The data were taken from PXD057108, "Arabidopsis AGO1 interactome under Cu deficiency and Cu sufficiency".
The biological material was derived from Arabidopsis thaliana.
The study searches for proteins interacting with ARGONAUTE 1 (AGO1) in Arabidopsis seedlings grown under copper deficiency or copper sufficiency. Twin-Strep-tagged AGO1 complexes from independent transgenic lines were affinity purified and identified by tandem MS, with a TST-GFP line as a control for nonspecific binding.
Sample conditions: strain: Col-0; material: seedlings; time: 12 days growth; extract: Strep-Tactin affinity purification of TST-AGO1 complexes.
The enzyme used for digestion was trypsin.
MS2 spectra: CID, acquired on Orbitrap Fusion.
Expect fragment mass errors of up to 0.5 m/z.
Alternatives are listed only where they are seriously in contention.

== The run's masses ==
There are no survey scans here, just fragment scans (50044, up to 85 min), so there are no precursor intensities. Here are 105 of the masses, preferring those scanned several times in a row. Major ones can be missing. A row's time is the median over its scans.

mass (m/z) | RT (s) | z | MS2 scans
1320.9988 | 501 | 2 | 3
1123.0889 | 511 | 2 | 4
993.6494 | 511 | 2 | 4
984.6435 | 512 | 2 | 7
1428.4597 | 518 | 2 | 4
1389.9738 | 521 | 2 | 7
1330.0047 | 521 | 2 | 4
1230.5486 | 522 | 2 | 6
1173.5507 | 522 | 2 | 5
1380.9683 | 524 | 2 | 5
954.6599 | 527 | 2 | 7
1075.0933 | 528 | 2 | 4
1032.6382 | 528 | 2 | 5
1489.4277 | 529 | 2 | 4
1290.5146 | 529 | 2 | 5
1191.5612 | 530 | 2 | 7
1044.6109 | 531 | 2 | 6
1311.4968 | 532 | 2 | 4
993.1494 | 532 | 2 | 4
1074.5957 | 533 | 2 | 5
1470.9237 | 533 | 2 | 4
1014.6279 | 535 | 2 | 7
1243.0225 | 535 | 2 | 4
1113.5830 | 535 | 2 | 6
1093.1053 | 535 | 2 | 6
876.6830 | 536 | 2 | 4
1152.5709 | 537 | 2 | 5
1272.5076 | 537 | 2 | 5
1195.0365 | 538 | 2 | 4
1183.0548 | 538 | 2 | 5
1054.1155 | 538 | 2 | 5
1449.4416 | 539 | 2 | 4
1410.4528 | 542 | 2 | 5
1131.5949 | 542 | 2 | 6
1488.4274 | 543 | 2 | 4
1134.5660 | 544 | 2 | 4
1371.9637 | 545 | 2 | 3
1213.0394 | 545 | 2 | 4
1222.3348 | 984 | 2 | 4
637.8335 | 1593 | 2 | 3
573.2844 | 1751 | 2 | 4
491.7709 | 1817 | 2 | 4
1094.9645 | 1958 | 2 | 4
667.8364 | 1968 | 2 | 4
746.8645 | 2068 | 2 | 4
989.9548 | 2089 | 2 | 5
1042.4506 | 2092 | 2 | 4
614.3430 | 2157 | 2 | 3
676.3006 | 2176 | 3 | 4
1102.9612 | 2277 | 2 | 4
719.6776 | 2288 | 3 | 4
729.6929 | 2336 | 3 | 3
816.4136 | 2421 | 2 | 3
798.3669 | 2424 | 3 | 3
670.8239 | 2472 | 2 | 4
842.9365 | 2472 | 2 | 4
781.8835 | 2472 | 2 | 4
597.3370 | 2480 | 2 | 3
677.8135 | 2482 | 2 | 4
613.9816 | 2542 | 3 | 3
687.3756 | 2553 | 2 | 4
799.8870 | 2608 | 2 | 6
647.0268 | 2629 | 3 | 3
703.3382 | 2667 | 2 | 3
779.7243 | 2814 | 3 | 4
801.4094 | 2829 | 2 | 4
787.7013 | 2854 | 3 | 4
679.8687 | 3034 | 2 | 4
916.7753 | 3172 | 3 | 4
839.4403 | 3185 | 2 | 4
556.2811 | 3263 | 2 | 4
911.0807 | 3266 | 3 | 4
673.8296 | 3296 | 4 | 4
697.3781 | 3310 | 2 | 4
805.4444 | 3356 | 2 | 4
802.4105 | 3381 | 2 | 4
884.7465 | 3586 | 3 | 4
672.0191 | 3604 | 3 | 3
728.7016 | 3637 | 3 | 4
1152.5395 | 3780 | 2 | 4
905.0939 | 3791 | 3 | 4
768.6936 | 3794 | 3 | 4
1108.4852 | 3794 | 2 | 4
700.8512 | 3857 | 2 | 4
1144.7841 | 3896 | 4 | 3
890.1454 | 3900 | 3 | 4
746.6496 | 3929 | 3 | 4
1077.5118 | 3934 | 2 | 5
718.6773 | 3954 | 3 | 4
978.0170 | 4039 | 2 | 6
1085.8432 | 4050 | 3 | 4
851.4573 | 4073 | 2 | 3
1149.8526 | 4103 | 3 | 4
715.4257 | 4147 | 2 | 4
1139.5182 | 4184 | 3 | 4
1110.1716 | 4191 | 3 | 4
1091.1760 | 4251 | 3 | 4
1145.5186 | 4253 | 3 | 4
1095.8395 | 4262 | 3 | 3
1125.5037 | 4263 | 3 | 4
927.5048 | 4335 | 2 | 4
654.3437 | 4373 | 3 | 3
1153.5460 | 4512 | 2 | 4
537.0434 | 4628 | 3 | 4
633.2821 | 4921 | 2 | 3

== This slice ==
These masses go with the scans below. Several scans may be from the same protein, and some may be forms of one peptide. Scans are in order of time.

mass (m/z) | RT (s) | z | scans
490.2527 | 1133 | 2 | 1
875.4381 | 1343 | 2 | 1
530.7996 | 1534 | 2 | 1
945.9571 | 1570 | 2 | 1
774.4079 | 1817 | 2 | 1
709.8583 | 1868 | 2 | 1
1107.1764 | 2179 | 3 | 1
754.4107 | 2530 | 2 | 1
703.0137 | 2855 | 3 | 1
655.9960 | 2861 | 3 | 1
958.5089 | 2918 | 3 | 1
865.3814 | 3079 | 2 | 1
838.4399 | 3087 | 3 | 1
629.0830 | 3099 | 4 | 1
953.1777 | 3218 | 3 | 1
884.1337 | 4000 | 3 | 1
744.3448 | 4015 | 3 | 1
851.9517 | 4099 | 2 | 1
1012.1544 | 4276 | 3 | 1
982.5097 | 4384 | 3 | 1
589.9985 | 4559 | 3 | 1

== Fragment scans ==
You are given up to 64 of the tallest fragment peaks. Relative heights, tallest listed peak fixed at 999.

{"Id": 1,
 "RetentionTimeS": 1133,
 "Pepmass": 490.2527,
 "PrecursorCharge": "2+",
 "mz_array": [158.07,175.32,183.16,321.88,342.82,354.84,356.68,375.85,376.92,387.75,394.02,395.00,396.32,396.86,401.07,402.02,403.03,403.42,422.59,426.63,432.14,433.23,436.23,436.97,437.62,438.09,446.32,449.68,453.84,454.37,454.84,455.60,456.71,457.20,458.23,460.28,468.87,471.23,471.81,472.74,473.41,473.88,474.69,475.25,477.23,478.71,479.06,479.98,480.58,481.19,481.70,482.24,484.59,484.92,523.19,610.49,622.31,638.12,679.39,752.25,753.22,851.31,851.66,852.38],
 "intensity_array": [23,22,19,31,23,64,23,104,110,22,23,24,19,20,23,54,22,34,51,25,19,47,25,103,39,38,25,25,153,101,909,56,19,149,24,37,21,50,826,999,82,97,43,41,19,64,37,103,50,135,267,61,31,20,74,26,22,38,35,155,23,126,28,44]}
Interpretation: KVNDQYGR
P(correct): 90%
Matched peaks: 158.07 y1-NH3; 395.00 y3; 457.20 b4; 458.23 b4 iso1; 481.19 prec-H2O^2; 523.19 y4; 638.12 y5; 752.25 y6; 753.22 y6 iso1; 851.31 y7

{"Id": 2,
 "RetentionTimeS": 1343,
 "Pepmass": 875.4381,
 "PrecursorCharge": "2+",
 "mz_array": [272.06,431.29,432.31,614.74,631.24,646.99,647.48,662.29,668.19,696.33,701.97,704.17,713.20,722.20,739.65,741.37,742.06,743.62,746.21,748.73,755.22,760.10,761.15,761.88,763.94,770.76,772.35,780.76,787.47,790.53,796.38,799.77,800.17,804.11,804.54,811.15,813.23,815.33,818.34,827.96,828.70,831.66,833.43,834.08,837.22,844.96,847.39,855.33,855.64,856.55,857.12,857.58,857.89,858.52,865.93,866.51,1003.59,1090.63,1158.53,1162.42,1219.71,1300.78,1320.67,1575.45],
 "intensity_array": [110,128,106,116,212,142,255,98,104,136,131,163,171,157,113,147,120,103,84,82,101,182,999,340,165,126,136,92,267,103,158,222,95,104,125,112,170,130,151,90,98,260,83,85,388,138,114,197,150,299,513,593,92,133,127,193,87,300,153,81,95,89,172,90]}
Interpretation: AVTSATESSEPTATNKR
P(correct): 90%
Matched peaks: 272.06 b3; 696.33 y13^2; 787.47 y7; 790.53 y15^2; 866.51 prec-H2O^2; 1003.59 y9; 1090.63 y10; 1219.71 y11; 1320.67 y12

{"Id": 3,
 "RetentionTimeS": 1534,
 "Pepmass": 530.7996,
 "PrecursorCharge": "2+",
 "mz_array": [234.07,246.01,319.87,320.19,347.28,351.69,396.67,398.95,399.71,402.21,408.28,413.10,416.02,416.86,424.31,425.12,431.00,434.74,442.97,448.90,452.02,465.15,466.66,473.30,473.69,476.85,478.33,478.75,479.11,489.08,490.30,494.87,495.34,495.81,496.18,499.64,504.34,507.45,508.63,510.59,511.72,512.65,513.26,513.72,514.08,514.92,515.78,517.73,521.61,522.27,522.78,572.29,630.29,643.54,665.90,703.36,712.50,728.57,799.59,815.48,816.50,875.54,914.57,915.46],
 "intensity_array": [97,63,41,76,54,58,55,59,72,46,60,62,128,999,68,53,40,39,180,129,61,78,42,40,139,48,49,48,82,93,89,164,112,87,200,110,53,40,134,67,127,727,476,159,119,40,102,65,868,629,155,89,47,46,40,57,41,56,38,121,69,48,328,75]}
Interpretation: NAFRPQTVK
P(correct): 90%
Matched peaks: 347.28 y3; 473.69 y8^2; 489.08 b4; 521.61 prec-H2O^2; 572.29 y5; 728.57 y6; 815.48 b7; 816.50 b7 iso1; 875.54 y7; 914.57 b8; 915.46 b8 iso1

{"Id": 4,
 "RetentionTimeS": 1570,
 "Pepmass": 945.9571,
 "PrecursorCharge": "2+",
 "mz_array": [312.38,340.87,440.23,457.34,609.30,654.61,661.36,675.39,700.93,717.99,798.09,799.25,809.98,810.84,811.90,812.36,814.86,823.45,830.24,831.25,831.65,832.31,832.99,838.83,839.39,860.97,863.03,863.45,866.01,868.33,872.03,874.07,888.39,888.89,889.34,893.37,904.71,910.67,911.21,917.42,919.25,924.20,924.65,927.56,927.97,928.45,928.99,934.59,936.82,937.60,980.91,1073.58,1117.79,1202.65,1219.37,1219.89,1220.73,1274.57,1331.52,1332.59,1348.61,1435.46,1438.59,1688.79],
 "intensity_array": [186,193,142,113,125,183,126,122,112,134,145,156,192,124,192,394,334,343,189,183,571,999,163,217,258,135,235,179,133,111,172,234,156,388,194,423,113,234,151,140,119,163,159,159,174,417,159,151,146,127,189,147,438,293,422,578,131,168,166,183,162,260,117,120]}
Interpretation: ITQISEPNESGNSDSGKK
P(correct): 90%
Matched peaks: 440.23 y9^2; 838.83 y16^2; 889.34 y17^2; 936.82 prec-H2O^2; 1219.37 y12; 1331.52 y13-NH3; 1348.61 y13; 1435.46 y14

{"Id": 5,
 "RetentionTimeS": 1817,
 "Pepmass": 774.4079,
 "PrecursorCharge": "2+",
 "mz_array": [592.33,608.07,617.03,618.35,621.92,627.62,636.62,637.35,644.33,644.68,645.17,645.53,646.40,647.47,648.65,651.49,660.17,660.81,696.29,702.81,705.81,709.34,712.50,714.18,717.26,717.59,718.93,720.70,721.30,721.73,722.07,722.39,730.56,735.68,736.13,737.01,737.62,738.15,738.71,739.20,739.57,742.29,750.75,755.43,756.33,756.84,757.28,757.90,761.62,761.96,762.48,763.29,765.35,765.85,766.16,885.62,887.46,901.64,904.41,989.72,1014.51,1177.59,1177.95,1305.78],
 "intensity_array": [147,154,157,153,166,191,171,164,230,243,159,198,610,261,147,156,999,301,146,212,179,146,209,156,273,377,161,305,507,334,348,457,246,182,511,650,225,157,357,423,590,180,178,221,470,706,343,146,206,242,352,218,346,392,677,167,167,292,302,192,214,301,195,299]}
Interpretation: NKQYIQEPATVEK
P(correct): 99%
Matched peaks: 644.33 y6; 717.59 y12^2; 755.43 y7-H2O; 765.85 prec-H2O^2; 887.46 b7-NH3; 901.64 y8; 904.41 b7; 1014.51 y9; 1177.59 y10; 1305.78 y11

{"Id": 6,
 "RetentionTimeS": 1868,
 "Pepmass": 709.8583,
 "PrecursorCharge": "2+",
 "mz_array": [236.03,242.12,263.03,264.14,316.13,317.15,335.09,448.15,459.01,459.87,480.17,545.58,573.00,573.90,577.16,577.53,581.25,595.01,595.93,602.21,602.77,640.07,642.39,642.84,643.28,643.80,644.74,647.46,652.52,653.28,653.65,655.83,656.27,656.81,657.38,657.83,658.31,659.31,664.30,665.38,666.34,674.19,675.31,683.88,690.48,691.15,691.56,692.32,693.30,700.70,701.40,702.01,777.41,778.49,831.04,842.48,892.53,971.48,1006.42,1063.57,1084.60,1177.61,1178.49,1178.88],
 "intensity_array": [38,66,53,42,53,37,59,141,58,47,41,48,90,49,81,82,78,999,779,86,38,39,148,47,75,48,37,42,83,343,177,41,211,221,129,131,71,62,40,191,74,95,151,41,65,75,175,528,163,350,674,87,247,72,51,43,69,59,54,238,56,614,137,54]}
Interpretation: LKNGNDSLEIC[Carbamidomethyl]R
P(correct): 99%
Matched peaks: 242.12 b2; 335.09 y2; 448.15 y3; 577.53 y4; 642.39 b6; 653.28 y11^2; 690.48 y5; 700.70 prec-H2O^2; 777.41 y6; 778.49 y6 iso1; 842.48 b8; 892.53 y7; 971.48 b9; 1006.42 y8; 1063.57 y9; 1084.60 b10; 1177.61 y10; 1178.49 y10 iso1

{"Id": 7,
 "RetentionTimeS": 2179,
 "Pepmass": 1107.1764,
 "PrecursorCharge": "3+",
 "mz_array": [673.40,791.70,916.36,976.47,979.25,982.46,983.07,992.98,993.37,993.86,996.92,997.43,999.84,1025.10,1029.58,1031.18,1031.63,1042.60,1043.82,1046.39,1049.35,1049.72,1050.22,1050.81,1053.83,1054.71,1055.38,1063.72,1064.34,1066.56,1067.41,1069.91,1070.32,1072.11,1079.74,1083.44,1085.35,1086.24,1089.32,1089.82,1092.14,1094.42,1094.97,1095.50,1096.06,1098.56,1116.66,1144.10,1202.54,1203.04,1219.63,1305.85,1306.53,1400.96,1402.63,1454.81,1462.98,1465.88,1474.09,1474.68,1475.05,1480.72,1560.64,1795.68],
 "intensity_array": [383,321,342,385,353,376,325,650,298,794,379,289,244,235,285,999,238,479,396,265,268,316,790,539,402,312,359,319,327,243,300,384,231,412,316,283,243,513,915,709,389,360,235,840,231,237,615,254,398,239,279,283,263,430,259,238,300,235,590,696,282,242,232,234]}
Interpretation: KAPVPQSEPEEVSLSSSSSSSSSENEGNEPTR
P(correct): 90%
Matched peaks: 673.40 y6; 916.36 y8; 1046.39 b10-NH3; 1050.81 b21^2; 1064.34 y21^2; 1094.42 b22^2; 1202.54 b24^2; 1219.63 y11; 1306.53 y12; 1462.98 y28^2; 1474.09 b29^2; 1480.72 y14; 1560.64 y30^2 or b15-H2O

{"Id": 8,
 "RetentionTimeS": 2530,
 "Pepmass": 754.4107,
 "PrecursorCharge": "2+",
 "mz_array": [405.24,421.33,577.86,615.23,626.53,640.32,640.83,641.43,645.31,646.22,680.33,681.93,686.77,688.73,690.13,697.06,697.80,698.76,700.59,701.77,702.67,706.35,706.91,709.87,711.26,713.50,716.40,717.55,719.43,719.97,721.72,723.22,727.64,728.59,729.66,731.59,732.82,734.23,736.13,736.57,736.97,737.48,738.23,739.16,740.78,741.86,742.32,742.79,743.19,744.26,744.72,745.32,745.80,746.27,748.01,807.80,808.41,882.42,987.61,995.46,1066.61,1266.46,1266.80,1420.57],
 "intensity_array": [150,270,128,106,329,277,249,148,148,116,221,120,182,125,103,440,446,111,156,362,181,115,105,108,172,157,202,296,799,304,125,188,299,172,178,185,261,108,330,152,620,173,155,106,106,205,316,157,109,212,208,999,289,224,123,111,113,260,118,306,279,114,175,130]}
Interpretation: IKTVALTNFDTER
P(correct): 99%
Matched peaks: 405.24 y3; 626.53 b6; 697.80 y12^2; 727.64 b7; 728.59 b7 iso1; 745.32 prec-H2O^2; 882.42 y7; 995.46 y8; 1066.61 y9; 1266.80 y11

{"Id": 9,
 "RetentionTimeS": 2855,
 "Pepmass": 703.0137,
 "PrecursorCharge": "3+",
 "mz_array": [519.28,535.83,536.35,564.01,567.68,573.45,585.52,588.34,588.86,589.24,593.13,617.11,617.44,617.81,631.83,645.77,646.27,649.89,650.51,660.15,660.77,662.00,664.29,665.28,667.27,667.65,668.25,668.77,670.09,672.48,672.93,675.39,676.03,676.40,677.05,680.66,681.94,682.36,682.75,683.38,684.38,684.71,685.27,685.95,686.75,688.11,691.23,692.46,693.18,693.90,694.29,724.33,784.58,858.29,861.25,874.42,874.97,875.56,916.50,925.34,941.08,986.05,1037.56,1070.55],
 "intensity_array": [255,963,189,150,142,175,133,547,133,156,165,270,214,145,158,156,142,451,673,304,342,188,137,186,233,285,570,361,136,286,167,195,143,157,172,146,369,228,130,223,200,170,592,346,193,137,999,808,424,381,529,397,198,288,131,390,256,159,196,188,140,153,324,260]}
Interpretation: ESEHQIPTDPVSDPILDSK
P(correct): 90%
Matched peaks: 519.28 b9^2; 535.83 y10^2; 567.68 b10^2; 588.34 y16^3; 617.44 b11^2; 660.77 b12^2; 672.48 y6; 724.33 b6; 874.42 y8; 1037.56 b9; 1070.55 y10

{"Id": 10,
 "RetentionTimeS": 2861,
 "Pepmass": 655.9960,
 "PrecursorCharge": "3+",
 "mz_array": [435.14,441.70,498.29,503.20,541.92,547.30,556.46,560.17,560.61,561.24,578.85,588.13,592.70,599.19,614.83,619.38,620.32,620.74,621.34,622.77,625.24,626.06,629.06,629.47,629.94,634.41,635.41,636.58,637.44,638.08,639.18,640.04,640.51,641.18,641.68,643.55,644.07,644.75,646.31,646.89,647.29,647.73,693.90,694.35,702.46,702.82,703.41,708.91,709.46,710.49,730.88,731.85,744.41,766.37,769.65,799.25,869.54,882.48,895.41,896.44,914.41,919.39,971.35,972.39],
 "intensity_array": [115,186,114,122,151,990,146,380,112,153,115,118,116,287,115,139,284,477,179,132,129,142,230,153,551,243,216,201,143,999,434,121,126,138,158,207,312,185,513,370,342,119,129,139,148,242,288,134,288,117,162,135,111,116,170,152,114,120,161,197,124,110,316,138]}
Interpretation: KGKDLLQVIGDC[Carbamidomethyl]GDEYR
P(correct): 99%
Matched peaks: 498.29 b9^2; 769.65 y13^2; 799.25 y6; 882.48 b8; 914.41 y7; 919.39 y16^2; 971.35 y8; 972.39 y8 iso1

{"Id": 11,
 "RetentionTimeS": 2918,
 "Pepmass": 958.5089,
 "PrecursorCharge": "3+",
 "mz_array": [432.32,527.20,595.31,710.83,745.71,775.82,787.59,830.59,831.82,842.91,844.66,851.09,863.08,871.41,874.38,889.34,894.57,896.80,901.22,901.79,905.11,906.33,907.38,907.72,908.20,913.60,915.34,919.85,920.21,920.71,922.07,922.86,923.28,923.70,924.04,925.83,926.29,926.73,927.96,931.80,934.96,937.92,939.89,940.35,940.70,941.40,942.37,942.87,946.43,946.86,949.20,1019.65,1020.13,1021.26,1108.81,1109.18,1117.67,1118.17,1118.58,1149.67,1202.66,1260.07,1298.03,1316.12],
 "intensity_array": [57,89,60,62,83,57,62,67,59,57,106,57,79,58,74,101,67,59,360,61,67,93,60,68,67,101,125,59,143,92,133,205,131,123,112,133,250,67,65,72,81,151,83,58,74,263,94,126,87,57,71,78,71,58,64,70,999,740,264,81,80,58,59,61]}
Interpretation: ILENGIPVVSNQVQHSIVDM[Oxidation]RPQQR
P(correct): 90%
Matched peaks: 527.20 b5; 745.71 y19^3; 915.34 b17^2; 926.29 y15^2; 946.43 y7; 1019.65 y17^2; 1117.67 y19^2; 1202.66 y21^2

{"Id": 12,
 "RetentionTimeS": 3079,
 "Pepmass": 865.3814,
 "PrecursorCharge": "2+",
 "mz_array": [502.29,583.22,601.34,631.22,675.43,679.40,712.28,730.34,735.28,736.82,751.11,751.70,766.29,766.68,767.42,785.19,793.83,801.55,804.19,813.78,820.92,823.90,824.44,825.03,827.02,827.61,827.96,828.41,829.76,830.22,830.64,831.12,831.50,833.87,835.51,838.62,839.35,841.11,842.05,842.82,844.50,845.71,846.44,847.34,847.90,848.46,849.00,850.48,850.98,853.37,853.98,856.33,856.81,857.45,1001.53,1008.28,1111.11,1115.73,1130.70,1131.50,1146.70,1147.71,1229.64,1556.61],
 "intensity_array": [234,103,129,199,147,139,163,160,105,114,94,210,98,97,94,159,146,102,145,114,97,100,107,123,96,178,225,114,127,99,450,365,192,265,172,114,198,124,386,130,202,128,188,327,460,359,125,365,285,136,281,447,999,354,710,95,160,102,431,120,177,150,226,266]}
Interpretation: no peptide assigned

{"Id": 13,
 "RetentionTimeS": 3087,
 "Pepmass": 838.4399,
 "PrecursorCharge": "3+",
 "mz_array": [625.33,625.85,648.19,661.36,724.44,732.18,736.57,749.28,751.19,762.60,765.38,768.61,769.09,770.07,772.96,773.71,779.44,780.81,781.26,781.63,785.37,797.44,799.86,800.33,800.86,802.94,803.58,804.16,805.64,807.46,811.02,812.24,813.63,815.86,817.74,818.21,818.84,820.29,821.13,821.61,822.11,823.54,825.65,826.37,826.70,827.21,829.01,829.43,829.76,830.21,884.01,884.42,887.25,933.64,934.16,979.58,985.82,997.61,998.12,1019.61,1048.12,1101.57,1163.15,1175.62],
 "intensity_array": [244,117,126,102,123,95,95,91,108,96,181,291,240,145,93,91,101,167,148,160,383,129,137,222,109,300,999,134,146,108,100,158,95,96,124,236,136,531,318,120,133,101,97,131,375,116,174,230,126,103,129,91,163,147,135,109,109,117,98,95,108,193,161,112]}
Interpretation: TSDDTGAVVVFTAPPGFKPPEPKR
P(correct): 90%
Matched peaks: 648.19 b7; 785.37 y14^2; 884.01 y16^2; 933.64 y17^2; 997.61 y19^2; 1048.12 y20^2; 1163.15 y22^2

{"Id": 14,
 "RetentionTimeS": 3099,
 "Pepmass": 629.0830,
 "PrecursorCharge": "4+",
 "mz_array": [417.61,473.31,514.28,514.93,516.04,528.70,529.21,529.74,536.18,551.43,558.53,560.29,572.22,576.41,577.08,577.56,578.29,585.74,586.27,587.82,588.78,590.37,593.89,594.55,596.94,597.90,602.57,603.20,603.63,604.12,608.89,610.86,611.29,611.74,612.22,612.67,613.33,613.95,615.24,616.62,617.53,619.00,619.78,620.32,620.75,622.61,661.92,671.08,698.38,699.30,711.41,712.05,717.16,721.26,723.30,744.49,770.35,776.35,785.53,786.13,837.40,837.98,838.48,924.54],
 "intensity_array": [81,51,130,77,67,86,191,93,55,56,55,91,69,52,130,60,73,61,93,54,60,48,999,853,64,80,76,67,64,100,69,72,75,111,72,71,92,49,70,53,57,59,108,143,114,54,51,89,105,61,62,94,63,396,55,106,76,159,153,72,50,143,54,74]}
Interpretation: TSDDTGAVVVFTAPPGFKPPEPKR
P(correct): 90%
Matched peaks: 529.21 y4; 577.08 b6; 721.26 b15-H2O^2; 723.30 y6

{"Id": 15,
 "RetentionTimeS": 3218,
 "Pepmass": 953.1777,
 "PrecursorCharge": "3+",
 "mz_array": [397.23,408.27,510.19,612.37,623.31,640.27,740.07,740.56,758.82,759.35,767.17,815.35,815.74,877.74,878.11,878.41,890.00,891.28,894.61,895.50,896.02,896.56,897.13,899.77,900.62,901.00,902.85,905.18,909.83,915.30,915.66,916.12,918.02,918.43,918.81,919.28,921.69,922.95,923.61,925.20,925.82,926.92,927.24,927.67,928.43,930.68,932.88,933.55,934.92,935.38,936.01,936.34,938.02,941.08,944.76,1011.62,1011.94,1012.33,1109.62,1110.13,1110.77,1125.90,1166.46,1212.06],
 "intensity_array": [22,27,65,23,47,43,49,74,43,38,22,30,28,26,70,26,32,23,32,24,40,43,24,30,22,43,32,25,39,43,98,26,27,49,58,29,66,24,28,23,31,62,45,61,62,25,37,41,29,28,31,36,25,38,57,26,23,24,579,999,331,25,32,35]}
Interpretation: ILENGIPVVSNQVQHSIVDMRPQQR
P(correct): 90%
Matched peaks: 640.27 b6; 1109.62 y19^2

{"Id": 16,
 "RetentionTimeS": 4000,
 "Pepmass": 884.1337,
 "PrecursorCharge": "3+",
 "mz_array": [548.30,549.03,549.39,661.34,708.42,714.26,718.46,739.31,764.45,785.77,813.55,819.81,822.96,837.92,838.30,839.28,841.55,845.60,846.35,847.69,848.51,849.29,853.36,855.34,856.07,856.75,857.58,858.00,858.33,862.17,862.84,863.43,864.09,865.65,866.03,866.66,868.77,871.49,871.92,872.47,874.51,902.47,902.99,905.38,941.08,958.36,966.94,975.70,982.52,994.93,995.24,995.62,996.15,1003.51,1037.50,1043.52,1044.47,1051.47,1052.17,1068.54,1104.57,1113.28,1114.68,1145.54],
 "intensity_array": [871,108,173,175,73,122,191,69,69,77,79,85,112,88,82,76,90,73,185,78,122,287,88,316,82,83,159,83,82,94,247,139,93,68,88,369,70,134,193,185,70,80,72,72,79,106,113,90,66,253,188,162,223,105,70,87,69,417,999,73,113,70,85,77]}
Interpretation: NLLYQQQLRQELFEQGLPFER isolated at M+1
P(correct): 90%
Matched peaks: 548.30 y4; 661.34 y5; 718.46 y6; 837.92 b13^2; 846.35 y7; 871.49 b7-NH3; 902.47 b14^2; 994.93 b16^2; 1051.47 b17^2; 1104.57 y9-H2O

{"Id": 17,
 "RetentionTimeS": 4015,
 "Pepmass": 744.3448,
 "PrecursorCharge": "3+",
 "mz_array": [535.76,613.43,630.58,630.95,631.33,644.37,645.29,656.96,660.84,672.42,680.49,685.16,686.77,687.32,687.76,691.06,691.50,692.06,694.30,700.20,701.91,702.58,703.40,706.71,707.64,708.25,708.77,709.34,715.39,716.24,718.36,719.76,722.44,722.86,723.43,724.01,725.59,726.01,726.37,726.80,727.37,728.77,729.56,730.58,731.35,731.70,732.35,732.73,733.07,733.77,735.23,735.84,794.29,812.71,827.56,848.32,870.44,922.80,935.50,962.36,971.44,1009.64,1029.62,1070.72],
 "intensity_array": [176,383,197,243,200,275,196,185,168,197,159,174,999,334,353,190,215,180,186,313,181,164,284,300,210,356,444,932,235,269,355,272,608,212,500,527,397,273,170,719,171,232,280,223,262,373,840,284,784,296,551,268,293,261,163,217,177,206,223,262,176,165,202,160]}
Interpretation: SPVLDGSESVVGSFEQDYMGK
P(correct): 90%
Matched peaks: 535.76 b11^2; 613.43 y5; 630.95 y11^2; 680.49 y12^2; 724.01 y13^2; 870.44 y7; 971.44 b10

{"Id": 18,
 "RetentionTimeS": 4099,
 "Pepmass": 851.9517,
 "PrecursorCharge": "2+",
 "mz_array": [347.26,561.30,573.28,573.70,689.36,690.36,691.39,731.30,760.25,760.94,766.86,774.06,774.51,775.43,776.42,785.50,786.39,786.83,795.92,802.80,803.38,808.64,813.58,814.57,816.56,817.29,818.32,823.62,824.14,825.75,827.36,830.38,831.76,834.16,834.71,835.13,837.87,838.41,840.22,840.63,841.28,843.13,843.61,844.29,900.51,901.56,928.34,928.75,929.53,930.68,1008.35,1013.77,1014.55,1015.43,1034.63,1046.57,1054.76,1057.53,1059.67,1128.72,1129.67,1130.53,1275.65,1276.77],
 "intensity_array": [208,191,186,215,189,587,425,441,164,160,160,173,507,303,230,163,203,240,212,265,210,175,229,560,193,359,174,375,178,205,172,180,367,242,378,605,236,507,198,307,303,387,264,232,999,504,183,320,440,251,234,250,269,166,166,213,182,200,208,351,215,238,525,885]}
Interpretation: [Acetyl]-AEGKFDLPDDLILSK
P(correct): 99%
Matched peaks: 347.26 y3; 690.36 b6; 785.50 y7-H2O or b7-H2O; 803.38 b7; 843.13 prec-H2O^2; 900.51 y8; 901.56 y8 iso1; 1013.77 y9; 1128.72 y10; 1129.67 y10 iso1; 1130.53 b10; 1275.65 y11

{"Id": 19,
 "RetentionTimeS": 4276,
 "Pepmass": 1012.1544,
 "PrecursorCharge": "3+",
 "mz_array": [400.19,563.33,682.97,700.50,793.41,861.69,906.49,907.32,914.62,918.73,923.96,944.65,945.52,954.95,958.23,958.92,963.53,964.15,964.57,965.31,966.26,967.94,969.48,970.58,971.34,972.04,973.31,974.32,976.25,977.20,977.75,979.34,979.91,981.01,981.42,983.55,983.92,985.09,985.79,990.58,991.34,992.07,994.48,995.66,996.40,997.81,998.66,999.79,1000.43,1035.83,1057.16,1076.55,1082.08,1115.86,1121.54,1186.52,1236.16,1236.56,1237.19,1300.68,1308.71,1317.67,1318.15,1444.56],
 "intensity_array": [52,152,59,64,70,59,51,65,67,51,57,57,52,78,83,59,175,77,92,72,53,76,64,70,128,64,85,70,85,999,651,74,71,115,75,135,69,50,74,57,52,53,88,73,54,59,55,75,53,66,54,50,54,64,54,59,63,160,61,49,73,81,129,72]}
Interpretation: NNAIVC[Carbamidomethyl]NIGHFDN[Deamidated]EIDMLGLETYPGVK
P(correct): 25%
Lower-ranked matches: N[Deamidated]NAIVC[Carbamidomethyl]NIGHFDNEIDMLGLETYPGVK [25%]; NNAIVC[Carbamidomethyl]NIGHFDNEIDMLGLETYPGVK isolated at M+1 [15%]; NN[Deamidated]AIVC[Carbamidomethyl]NIGHFDNEIDMLGLETYPGVK [15%]
Matched peaks (top candidate): 400.19 y4; 563.33 y5; 793.41 y7; 906.49 y8; 914.62 b16^2; 963.53 y9; 979.91 b17^2; 1121.54 b20^2; 1236.56 b22^2; 1318.15 b23^2

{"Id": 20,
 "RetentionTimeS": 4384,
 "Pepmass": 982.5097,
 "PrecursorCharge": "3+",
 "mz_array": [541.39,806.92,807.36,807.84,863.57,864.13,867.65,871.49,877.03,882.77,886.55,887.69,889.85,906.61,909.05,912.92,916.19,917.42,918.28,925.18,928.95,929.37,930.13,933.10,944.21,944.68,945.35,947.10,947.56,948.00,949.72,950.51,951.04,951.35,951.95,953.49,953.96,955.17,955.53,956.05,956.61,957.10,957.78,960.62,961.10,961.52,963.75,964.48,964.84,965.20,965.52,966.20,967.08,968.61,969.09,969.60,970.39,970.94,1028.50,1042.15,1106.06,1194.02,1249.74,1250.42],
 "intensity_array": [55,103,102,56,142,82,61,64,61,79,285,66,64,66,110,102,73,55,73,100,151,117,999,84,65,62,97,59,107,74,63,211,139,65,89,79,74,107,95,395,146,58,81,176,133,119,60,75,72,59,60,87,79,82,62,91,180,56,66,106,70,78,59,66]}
Interpretation: LGEM[Oxidation]C[Carbamidomethyl]QQLGSVLSRPSWLPVPDFALK isolated at M+1
P(correct): 60%
Matched peaks: 806.92 y14^2; 863.57 y15^2 or b7; 886.55 y8; 887.69 y8 iso1; 912.92 y16^2; 956.05 y17^2; 1249.74 y22^2

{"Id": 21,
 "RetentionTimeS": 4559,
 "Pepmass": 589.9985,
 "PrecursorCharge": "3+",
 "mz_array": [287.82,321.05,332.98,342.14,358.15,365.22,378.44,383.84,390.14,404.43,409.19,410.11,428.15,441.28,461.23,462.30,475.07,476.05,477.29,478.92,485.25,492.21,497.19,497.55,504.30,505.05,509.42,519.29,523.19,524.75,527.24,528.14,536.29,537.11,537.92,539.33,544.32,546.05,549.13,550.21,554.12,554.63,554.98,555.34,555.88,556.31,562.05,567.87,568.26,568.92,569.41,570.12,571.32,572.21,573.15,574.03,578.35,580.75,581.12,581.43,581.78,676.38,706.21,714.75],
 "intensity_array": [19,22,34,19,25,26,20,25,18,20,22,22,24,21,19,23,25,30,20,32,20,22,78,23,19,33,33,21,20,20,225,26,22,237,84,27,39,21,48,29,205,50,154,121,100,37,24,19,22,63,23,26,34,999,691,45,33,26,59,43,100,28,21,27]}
Interpretation: no peptide assigned

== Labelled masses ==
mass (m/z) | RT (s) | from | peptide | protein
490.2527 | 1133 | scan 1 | KVNDQYGR | AMPD
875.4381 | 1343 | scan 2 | AVTSATESSEPTATNKR | DM2 domain-containing protein (A0A5S9WY68)
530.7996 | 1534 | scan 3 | NAFRPQTVK | MENB
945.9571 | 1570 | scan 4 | ITQISEPNESGNSDSGKK | Dilute domain-containing protein (A0A5S9X6U6)
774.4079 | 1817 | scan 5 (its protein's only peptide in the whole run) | NKQYIQEPATVEK | Mitochondrial ATP synthase subunit G protein (A0A5S9XWZ1) (rests on one peptide)
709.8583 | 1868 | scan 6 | LKNGNDSLEIC[Carbamidomethyl]R | hypothetical protein (A0A7G2EEC1)
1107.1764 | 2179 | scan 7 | KAPVPQSEPEEVSLSSSSSSSSSENEGNEPTR | HVA22I
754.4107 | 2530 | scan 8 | IKTVALTNFDTER | hypothetical protein (A0A7G2EEC1)
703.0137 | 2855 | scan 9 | ESEHQIPTDPVSDPILDSK | Dilute domain-containing protein (A0A5S9X6U6)
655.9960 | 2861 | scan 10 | KGKDLLQVIGDC[Carbamidomethyl]GDEYR | hypothetical protein (A0A7G2EEC1)
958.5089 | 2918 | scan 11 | ILENGIPVVSNQVQHSIVDM[Oxidation]RPQQR | hypothetical protein (A0A7G2EEC1)
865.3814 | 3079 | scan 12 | unknown | -
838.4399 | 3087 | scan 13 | TSDDTGAVVVFTAPPGFKPPEPKR | GST N-terminal domain-containing protein (Q8LAP7)
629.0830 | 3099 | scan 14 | TSDDTGAVVVFTAPPGFKPPEPKR | GST N-terminal domain-containing protein (Q8LAP7)
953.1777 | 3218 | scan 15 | ILENGIPVVSNQVQHSIVDMRPQQR | hypothetical protein (A0A7G2EEC1)
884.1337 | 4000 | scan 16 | NLLYQQQLRQELFEQGLPFER isolated at M+1 | GYF domain-containing protein (F4I983)
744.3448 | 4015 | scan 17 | SPVLDGSESVVGSFEQDYMGK | GYF domain-containing protein (F4I983)
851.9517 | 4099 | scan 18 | [Acetyl]-AEGKFDLPDDLILSK | GYF domain-containing protein (F4I983)
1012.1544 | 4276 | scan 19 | NNAIVC[Carbamidomethyl]NIGHFDN[Deamidated]EIDMLGLETYPGVK (only a guess) | SAHH1 (or a close relative), if the peptide is right
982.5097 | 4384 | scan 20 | LGEM[Oxidation]C[Carbamidomethyl]QQLGSVLSRPSWLPVPDFALK isolated at M+1 (uncertain) | GC1, if the peptide is right
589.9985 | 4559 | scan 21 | unknown | -

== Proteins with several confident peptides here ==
- Scans 4 and 9: 2 peptides of Dilute domain-containing protein (C24_LOCUS10573, A0A5S9X6U6). These scans cover residues 287-304 and 438-456 of its 670 residues.
- Scans 6, 8, 10, 11 and 15: 4 peptides of hypothetical protein (AT9943_LOCUS7852, A0A7G2EEC1). These scans cover residues 49-60, 192-204, 208-232 and 366-382 of its 2252 residues.
- Scans 16, 17 and 18: 3 peptides of GYF domain-containing protein (At1g24300, F4I983). These scans cover residues 2-16, 437-457 and 1035-1055 of its 1495 residues.